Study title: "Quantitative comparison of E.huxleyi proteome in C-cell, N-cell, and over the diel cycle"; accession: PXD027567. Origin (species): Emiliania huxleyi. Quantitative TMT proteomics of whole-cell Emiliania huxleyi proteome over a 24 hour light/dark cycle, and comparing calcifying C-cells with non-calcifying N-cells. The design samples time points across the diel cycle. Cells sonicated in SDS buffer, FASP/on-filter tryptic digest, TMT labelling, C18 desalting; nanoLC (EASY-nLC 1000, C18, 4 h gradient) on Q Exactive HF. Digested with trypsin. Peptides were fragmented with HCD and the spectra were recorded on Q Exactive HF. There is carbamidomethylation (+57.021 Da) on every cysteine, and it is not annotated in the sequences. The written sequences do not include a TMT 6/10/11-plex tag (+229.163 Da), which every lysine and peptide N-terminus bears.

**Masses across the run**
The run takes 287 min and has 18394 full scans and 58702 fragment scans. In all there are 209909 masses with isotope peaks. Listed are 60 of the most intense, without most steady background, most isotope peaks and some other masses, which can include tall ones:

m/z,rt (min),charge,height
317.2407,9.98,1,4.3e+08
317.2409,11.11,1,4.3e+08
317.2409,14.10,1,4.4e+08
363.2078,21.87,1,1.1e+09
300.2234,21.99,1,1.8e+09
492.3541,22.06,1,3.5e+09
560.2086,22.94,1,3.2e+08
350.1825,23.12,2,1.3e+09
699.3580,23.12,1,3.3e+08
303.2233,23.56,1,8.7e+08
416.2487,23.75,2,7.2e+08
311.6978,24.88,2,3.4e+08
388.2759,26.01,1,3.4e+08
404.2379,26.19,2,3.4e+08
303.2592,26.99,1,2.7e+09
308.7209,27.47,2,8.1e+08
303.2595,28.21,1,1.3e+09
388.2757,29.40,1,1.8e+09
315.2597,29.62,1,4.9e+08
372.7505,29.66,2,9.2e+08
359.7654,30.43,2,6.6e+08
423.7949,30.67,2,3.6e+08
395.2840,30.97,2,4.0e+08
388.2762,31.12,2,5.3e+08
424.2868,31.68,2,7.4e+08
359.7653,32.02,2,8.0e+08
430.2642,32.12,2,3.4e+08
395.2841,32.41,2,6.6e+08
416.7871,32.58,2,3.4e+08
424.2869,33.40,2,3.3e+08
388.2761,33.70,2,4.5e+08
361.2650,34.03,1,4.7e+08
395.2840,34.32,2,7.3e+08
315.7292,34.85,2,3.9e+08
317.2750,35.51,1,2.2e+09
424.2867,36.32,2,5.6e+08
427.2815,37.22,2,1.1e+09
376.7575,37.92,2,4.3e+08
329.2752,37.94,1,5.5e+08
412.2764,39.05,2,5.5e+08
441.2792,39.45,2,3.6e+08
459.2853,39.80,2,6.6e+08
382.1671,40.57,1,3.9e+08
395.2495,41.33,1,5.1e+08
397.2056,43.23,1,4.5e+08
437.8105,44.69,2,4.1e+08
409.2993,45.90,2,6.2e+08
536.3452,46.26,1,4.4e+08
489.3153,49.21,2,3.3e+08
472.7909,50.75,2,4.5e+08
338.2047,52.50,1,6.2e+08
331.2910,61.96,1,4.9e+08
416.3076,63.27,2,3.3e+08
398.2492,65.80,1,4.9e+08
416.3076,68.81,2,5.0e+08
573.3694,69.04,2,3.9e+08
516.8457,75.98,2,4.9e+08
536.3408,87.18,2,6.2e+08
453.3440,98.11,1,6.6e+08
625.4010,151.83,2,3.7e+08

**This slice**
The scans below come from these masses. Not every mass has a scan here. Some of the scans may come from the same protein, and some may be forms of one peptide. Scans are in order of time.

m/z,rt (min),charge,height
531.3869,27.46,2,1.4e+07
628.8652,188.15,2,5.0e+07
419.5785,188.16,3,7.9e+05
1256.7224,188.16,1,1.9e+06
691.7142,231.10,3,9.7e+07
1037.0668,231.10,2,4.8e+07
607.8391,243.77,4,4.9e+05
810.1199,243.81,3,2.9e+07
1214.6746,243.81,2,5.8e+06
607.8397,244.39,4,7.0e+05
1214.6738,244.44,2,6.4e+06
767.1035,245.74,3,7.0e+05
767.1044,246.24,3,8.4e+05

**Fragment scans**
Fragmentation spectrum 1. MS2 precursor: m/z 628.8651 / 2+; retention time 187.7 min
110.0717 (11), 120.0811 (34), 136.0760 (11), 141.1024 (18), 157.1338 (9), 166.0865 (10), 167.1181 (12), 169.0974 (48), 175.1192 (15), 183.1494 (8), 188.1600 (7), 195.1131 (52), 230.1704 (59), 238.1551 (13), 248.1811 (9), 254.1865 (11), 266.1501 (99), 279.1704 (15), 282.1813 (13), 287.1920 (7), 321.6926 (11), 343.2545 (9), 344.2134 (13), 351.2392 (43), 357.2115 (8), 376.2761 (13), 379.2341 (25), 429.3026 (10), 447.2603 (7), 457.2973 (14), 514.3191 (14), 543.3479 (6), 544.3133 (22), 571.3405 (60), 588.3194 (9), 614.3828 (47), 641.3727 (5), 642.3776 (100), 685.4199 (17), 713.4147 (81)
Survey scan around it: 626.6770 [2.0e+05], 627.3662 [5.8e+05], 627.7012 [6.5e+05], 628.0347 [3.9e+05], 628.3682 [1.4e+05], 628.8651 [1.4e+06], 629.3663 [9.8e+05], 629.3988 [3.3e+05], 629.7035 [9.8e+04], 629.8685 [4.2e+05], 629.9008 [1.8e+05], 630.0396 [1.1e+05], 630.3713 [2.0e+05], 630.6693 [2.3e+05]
Marked peaks: 166.0865: y_1 +F | 279.1704: y_2 +I | 447.2603: y_4 +PA | 544.3133: y_5 +P | 287.1920: b_1 +G | 344.2134: b_2 +G | 457.2973: b_3 +L | 514.3191: b_4 +G | 571.3405: b_5 +G | 642.3776: b_6 +A | 713.4147: b_7 +A | 429.3026: a_3 | 543.3479: a_5 | 614.3828: a_6 | 685.4199: a_7 | 266.1501: int(APP) | 282.1813: int(PAI) | 379.2341: int(PPAI) | 120.0811: imm F | 230.1704: whole tag
Ranked matches:
* GGLGGAAPPAIF - very strong

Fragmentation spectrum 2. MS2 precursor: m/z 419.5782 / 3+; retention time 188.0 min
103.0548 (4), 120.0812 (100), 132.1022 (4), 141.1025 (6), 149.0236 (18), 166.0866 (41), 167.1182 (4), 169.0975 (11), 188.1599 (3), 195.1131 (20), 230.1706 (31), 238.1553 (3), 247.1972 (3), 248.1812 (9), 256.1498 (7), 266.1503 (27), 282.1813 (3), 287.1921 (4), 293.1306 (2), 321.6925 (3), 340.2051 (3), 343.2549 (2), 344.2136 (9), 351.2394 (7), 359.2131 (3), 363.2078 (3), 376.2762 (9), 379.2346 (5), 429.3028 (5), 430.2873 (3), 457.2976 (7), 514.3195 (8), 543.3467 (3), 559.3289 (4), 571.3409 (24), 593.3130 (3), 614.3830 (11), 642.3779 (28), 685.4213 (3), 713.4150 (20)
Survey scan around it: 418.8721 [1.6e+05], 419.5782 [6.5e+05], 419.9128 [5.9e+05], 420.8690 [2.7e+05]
The same neutral mass as scan 1, in a different charge state and at about the same time. Recurring here: that scan's b_1, b_2, b_3, b_4, b_5, b_6, b_7 and y_1.
Marked peaks: 166.0866: y_1 +F | 287.1921: b_1 +G | 344.2136: b_2 +G | 457.2976: b_3 +L | 514.3195: b_4 +G | 571.3409: b_5 +G | 642.3779: b_6 +A | 713.4150: b_7 +A | 429.3028: a_3 | 543.3467: a_5 | 614.3830: a_6 | 685.4213: a_7 | 141.1025: int(AP-CO) | 167.1182: int(PP-CO) | 169.0975: int(AP) | 195.1131: int(PP) | 266.1503: int(APP) | 282.1813: int(PAI) | 379.2346: int(PPAI) | 120.0812: imm F | 230.1706: whole tag
Ranked matches:
* GGLGGAAPPAIF - very strong

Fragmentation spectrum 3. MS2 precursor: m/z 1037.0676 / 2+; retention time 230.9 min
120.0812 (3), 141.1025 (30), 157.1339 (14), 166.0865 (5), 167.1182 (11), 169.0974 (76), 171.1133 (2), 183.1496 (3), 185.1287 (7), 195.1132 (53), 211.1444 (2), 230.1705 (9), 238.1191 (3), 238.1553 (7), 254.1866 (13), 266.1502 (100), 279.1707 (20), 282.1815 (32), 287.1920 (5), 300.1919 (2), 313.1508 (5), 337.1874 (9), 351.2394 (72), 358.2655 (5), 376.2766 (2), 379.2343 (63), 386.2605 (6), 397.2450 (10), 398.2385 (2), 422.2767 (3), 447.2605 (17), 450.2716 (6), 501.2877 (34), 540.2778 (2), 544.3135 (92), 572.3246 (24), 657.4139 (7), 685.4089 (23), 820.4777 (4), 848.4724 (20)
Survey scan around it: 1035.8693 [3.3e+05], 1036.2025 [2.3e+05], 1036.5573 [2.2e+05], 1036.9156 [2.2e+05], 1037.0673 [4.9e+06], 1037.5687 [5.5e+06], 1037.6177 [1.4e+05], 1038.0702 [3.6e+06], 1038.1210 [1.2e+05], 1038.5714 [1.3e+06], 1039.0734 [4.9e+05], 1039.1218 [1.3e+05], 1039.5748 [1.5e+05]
Compared with scan 1, the neutral mass is about 816.40 Da heavier. The peaks in common include that scan's b_1, y_1, y_2, y_4 and y_5.
Marked peaks: 166.0865: y_1 +F | 279.1707: y_2 +I | 447.2605: y_4 +PA | 544.3135: y_5 +P | 287.1920: b_1 +G | 386.2605: b_2 +V | 501.2877: b_3 +D | 572.3246: b_4 +A | 685.4089: b_5 +L | 848.4724: b_6 +Y | 358.2655: a_2 | 657.4139: a_5 | 820.4777: a_6 | 266.1502: int(APP) | 282.1815: int(PAI) | 313.1508: int(PTGG) | 337.1874: int(AAPP) | 379.2343: int(PPAI) | 120.0812: imm F | 230.1705: whole tag
Ranked matches:
* GVDALYPTGGLGGAAPPAIF - very strong

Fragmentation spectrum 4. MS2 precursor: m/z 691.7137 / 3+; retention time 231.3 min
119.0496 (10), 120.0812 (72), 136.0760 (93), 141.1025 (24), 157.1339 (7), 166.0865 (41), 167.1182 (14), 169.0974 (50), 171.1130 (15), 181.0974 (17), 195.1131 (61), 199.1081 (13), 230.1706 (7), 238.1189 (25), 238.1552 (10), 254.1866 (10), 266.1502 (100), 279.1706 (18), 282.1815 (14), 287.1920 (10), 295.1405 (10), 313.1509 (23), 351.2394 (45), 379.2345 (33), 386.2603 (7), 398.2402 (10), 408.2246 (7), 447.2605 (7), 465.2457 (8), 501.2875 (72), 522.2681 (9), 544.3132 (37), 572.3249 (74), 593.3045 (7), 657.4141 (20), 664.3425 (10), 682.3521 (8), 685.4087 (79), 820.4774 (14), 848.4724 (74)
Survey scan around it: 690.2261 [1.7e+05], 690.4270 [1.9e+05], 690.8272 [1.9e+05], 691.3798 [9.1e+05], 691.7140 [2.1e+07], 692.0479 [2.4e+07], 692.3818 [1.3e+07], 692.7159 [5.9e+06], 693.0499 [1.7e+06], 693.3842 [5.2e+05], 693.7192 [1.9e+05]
The same neutral mass as scan 3, at another charge and at about the same time. Shared peaks include scan 3's b_3, b_4, b_5, b_6, y_1, y_2, y_4 and y_5.
Marked peaks: 166.0865: y_1 +F | 279.1706: y_2 +I | 447.2605: y_4 +PA | 544.3132: y_5 +P | 287.1920: b_1 +G | 386.2603: b_2 +V | 501.2875: b_3 +D | 572.3249: b_4 +A | 685.4087: b_5 +L | 848.4724: b_6 +Y | 657.4141: a_5 | 820.4774: a_6 | 141.1025: int(AP-CO) | 167.1182: int(PP-CO) | 169.0974: int(AP) | 171.1130: int(GL) | 181.0974: int(PT-H2O) | 195.1131: int(PP) | 199.1081: int(PT) | 266.1502: int(APP) | 282.1815: int(PAI) | 313.1509: int(PTGG) | 379.2345: int(PPAI) | 120.0812: imm F | 136.0760: imm Y | 230.1706: whole tag
Ranked matches:
* GVDALYPTGGLGGAAPPAIF - very strong

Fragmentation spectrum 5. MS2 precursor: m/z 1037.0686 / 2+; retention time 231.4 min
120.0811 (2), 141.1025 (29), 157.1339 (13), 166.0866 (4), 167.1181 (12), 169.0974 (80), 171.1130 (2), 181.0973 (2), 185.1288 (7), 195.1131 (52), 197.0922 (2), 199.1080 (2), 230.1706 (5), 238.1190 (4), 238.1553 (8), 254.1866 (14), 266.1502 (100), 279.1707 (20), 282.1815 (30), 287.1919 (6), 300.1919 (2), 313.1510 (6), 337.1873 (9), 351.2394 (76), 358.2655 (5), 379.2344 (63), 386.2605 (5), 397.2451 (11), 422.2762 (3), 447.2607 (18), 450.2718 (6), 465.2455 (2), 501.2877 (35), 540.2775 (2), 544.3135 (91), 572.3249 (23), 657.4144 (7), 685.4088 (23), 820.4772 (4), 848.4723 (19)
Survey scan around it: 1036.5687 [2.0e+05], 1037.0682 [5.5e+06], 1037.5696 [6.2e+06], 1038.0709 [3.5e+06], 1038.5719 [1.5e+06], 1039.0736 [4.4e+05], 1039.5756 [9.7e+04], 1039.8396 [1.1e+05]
Same precursor as scan 3. The peaks in common include that scan's b_3, b_4, b_5, b_6, y_1, y_2, y_4 and y_5.
Marked peaks: 166.0866: y_1 +F | 279.1707: y_2 +I | 447.2607: y_4 +PA | 544.3135: y_5 +P | 287.1919: b_1 +G | 386.2605: b_2 +V | 501.2877: b_3 +D | 572.3249: b_4 +A | 685.4088: b_5 +L | 848.4723: b_6 +Y | 358.2655: a_2 | 657.4144: a_5 | 820.4772: a_6 | 266.1502: int(APP) | 282.1815: int(PAI) | 313.1510: int(PTGG) | 337.1873: int(AAPP) | 379.2344: int(PPAI) | 120.0811: imm F | 230.1706: whole tag
Ranked matches:
* GVDALYPTGGLGGAAPPAIF - very strong

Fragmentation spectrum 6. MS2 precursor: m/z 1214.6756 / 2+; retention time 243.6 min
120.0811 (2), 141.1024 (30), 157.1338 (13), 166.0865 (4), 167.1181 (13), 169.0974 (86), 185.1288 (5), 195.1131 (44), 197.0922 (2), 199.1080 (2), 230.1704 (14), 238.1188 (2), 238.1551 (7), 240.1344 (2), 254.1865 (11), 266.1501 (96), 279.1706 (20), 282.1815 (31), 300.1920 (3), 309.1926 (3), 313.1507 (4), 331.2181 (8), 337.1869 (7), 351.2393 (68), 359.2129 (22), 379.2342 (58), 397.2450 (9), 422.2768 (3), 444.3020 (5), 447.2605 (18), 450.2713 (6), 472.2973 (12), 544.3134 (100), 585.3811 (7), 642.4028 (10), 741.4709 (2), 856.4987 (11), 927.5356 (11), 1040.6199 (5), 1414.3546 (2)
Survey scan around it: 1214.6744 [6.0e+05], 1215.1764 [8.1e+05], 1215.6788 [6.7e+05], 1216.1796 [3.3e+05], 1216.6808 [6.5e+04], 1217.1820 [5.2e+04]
Marked peaks: 166.0865: y_1 +F | 279.1706: y_2 +I | 447.2605: y_4 +PA | 544.3134: y_5 +P | 359.2129: b_1 +E | 472.2973: b_2 +I | 585.3811: b_3 +L | 642.4028: b_4 +G | 741.4709: b_5 +V | 856.4987: b_6 +D | 927.5356: b_7 +A | 1040.6199: b_8 +L | 331.2181: a_1 | 444.3020: a_2 | 240.1344: int(AAP) | 266.1501: int(APP) | 282.1815: int(PAI) | 313.1507: int(PTGG) | 337.1869: int(AAPP) | 379.2342: int(PPAI) | 120.0811: imm F | 230.1704: whole tag
Ranked matches:
* EILGVDALYPTGGLGGAAPPAIF - weak
* ELLGVDALYPTGGLGGAAPPAIF - weak
These differ only by I and L, which have the same mass.

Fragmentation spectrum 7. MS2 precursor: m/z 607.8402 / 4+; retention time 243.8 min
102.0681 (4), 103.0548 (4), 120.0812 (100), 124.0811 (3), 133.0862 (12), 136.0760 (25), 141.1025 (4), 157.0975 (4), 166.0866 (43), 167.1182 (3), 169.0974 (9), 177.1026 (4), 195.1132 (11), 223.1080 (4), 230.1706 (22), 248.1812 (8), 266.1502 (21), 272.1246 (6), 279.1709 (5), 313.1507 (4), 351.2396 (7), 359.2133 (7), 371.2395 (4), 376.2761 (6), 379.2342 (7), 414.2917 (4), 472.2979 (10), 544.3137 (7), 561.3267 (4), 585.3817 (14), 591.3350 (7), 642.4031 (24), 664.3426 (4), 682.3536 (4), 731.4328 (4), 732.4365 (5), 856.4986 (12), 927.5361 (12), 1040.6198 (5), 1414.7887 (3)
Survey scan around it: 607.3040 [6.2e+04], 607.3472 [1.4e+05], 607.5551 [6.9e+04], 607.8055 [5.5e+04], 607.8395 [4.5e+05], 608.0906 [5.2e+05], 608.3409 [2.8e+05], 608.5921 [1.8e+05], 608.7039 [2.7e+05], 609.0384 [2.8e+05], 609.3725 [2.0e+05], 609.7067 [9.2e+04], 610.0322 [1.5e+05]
Marked peaks: 166.0866: y_1 +F | 279.1709: y_2 +I | 544.3137: y_5 +PPA | 359.2133: b_1 +E | 472.2979: b_2 +I | 585.3817: b_3 +L | 642.4031: b_4 +G | 856.4986: b_6 +VD | 927.5361: b_7 +A | 1040.6198: b_8 +L | 141.1025: int(AP-CO) | 157.0975: int(GV) | 167.1182: int(PP-CO) | 169.0974: int(AP) | 195.1132: int(PP) | 266.1502: int(APP) | 272.1246: int(GVD) | 313.1507: int(PTGG) | 379.2342: int(PPAI) | 120.0812: imm F | 136.0760: imm Y | 230.1706: whole tag
Ranked matches:
* EILGVDALYPTGGLGGAAPPAIF - weak
* ELLGVDALYPTGGLGGAAPPAIF - weak
These differ only by I and L, which have the same mass.

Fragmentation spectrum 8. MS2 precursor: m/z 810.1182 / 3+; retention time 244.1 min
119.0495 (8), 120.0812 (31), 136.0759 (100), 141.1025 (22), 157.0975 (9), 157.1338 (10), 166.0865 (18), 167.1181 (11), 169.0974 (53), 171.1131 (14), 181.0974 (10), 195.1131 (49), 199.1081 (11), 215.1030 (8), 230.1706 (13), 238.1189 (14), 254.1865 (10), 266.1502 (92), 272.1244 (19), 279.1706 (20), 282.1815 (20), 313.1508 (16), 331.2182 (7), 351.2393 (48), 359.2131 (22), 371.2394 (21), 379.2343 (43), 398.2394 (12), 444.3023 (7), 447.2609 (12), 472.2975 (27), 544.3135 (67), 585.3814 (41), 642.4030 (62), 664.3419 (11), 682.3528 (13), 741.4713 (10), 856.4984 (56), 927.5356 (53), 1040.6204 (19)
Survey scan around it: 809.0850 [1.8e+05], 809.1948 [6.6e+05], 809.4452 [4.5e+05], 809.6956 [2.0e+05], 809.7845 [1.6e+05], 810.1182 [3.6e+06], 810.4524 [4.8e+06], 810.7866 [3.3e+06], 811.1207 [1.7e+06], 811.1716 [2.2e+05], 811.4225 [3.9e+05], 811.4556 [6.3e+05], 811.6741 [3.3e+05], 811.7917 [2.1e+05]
Marked peaks: 166.0865: y_1 +F | 279.1706: y_2 +I | 447.2609: y_4 +PA | 544.3135: y_5 +P | 359.2131: b_1 +E | 472.2975: b_2 +I | 585.3814: b_3 +L | 642.4030: b_4 +G | 741.4713: b_5 +V | 856.4984: b_6 +D | 927.5356: b_7 +A | 1040.6204: b_8 +L | 331.2182: a_1 | 444.3023: a_2 | 141.1025: int(AP-CO) | 157.0975: int(GV) | 167.1181: int(PP-CO) | 169.0974: int(AP) | 171.1131: int(LG) | 181.0974: int(PT-H2O) | 195.1131: int(PP) | 199.1081: int(PT) | 215.1030: int(VD) | 266.1502: int(APP) | 272.1244: int(GVD) | 282.1815: int(PAI) | 313.1508: int(PTGG) | 379.2343: int(PPAI) | 120.0812: imm F | 136.0759: imm Y | 230.1706: whole tag
Ranked matches:
* EILGVDALYPTGGLGGAAPPAIF - weak
* ELLGVDALYPTGGLGGAAPPAIF - weak
These differ only by I and L, which have the same mass.

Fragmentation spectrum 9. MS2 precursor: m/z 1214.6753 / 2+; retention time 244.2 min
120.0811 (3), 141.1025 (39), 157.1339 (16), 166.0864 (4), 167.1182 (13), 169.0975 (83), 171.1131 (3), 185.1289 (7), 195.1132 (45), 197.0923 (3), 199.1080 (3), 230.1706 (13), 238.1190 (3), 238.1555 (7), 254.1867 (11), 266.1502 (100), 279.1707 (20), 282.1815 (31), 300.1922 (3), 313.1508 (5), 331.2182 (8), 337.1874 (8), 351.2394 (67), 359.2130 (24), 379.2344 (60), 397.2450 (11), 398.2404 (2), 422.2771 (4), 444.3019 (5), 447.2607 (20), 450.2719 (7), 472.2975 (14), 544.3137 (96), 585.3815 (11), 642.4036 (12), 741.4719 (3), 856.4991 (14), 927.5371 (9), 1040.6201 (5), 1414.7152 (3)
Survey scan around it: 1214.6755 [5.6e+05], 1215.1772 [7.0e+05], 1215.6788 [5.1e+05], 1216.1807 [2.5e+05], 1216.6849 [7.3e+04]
Marked peaks: 166.0864: y_1 +F | 279.1707: y_2 +I | 447.2607: y_4 +PA | 544.3137: y_5 +P | 359.2130: b_1 +E | 472.2975: b_2 +I | 585.3815: b_3 +L | 642.4036: b_4 +G | 741.4719: b_5 +V | 856.4991: b_6 +D | 927.5371: b_7 +A | 1040.6201: b_8 +L | 331.2182: a_1 | 444.3019: a_2 | 266.1502: int(APP) | 282.1815: int(PAI) | 313.1508: int(PTGG) | 337.1874: int(AAPP) | 379.2344: int(PPAI) | 120.0811: imm F | 230.1706: whole tag
Ranked matches:
* EILGVDALYPTGGLGGAAPPAIF - weak
* ELLGVDALYPTGGLGGAAPPAIF - weak
These differ only by I and L, which have the same mass.

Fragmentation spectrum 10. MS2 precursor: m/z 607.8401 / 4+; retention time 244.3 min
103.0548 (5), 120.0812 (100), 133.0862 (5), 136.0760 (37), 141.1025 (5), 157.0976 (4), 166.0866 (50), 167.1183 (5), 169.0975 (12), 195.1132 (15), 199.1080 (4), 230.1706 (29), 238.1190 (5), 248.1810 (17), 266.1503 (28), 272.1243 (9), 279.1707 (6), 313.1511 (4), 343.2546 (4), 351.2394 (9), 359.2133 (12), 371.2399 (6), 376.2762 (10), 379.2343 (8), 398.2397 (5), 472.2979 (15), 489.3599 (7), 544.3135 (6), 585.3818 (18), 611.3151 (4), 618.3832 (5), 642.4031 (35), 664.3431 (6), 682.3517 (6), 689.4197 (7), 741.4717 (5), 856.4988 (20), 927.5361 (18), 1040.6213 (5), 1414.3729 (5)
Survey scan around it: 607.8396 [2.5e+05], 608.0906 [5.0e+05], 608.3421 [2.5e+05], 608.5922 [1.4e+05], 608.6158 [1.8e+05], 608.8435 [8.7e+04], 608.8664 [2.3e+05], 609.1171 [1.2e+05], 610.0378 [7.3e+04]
Marked peaks: 166.0866: y_1 +F | 279.1707: y_2 +I | 544.3135: y_5 +PPA | 359.2133: b_1 +E | 472.2979: b_2 +I | 585.3818: b_3 +L | 642.4031: b_4 +G | 741.4717: b_5 +V | 856.4988: b_6 +D | 927.5361: b_7 +A | 1040.6213: b_8 +L | 141.1025: int(AP-CO) | 157.0976: int(GV) | 167.1183: int(PP-CO) | 169.0975: int(AP) | 195.1132: int(PP) | 199.1080: int(PT) | 266.1503: int(APP) | 272.1243: int(GVD) | 313.1511: int(PTGG) | 379.2343: int(PPAI) | 120.0812: imm F | 136.0760: imm Y | 230.1706: whole tag
Ranked matches:
* EILGVDALYPTGGLGGAAPPAIF - weak
* ELLGVDALYPTGGLGGAAPPAIF - weak
These differ only by I and L, which have the same mass.

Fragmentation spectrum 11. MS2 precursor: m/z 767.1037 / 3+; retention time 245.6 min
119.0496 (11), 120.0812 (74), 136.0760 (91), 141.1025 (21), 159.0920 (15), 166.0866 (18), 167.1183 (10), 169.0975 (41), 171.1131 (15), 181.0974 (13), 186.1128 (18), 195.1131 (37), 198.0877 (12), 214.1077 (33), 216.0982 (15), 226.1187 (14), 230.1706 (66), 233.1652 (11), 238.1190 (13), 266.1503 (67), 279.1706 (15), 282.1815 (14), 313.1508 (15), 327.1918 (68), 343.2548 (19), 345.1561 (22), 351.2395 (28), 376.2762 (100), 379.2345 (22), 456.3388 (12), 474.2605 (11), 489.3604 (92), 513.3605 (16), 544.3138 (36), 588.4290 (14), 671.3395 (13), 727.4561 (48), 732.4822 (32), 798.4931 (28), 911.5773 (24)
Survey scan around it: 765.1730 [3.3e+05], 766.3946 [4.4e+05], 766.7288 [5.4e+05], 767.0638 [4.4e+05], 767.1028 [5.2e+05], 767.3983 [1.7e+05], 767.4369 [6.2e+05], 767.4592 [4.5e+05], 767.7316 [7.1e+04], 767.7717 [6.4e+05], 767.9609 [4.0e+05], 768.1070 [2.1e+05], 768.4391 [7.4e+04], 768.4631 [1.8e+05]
Marked peaks: 166.0866: y_1 +F | 279.1706: y_2 +I | 544.3138: y_5 +PPA | 343.2548: b_1 +I | 456.3388: b_2 +L | 513.3605: b_3 +G | 727.4561: b_5 +VD | 798.4931: b_6 +A | 911.5773: b_7 +L | 198.0877: int(TGG-H2O) | 216.0982: int(TGG) | 266.1503: int(APP) | 282.1815: int(PAI) | 313.1508: int(PTGG) | 379.2345: int(PPAI) | 120.0812: imm F | 136.0760: imm Y | 230.1706: whole tag
Ranked matches:
* ILGVDALYPTGGLGGAAPPAIF - weak
* LLGVDALYPTGGLGGAAPPAIF - weak
These differ only by I and L, which have the same mass.

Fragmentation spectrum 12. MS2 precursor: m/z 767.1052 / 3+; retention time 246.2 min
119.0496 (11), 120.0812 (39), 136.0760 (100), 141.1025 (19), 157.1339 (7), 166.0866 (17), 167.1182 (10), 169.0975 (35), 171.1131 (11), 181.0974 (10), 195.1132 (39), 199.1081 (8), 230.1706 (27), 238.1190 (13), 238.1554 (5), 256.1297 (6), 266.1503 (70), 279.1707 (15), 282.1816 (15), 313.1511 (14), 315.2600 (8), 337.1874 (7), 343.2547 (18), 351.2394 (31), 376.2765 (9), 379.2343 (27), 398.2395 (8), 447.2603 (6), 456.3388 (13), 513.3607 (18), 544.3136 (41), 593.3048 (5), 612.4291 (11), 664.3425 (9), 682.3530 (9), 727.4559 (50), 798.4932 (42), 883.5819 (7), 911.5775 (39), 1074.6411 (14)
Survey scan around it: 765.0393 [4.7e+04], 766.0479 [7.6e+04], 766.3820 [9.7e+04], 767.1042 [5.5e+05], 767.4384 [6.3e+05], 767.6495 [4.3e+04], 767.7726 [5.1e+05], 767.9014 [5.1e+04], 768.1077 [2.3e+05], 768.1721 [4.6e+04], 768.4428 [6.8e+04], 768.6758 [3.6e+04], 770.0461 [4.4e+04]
Marked peaks: 166.0866: y_1 +F | 279.1707: y_2 +I | 447.2603: y_4 +PA | 544.3136: y_5 +P | 343.2547: b_1 +I | 456.3388: b_2 +L | 513.3607: b_3 +G | 612.4291: b_4 +V | 727.4559: b_5 +D | 798.4932: b_6 +A | 911.5775: b_7 +L | 1074.6411: b_8 +Y | 315.2600: a_1 | 883.5819: a_7 | 141.1025: int(AP-CO) | 167.1182: int(PP-CO) | 169.0975: int(AP) | 171.1131: int(LG) | 181.0974: int(PT-H2O) | 195.1132: int(PP) | 199.1081: int(PT) | 238.1190: int(PTG-H2O) | 256.1297: int(PTG) | 266.1503: int(APP) | 282.1816: int(PAI) | 313.1511: int(PTGG) | 337.1874: int(AAPP) | 379.2343: int(PPAI) | 120.0812: imm F | 136.0760: imm Y | 230.1706: whole tag
Ranked matches:
* ILGVDALYPTGGLGGAAPPAIF - weak
* LLGVDALYPTGGLGGAAPPAIF - weak
These differ only by I and L, which have the same mass.

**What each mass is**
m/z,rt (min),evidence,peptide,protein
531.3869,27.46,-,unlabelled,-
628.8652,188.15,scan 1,GGLGGAAPPAIF,Lhcf32
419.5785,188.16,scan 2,GGLGGAAPPAIF,Lhcf32
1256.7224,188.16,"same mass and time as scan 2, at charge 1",GGLGGAAPPAIF,Lhcf32
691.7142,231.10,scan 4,GVDALYPTGGLGGAAPPAIF,Lhcf32
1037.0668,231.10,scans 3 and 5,GVDALYPTGGLGGAAPPAIF,Lhcf32
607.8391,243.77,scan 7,EILGVDALYPTGGLGGAAPPAIF (I or L uncertain),Lhcf32
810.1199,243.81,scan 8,EILGVDALYPTGGLGGAAPPAIF (I or L uncertain),Lhcf32
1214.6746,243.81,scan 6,EILGVDALYPTGGLGGAAPPAIF (I or L uncertain),Lhcf32
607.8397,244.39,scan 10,EILGVDALYPTGGLGGAAPPAIF (I or L uncertain),Lhcf32
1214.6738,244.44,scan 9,EILGVDALYPTGGLGGAAPPAIF (I or L uncertain),Lhcf32
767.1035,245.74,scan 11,ILGVDALYPTGGLGGAAPPAIF (I or L uncertain),Lhcf32
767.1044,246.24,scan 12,ILGVDALYPTGGLGGAAPPAIF (I or L uncertain),Lhcf32

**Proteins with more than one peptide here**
- Scans 1, 2, 3, 4, 5, 6, 7, 8, 9, 10, 11 and 12: 4 peptides of Light harvesting protein (Lhcf32, R1CP00). These scans cover residues 199-221 of its 221 residues.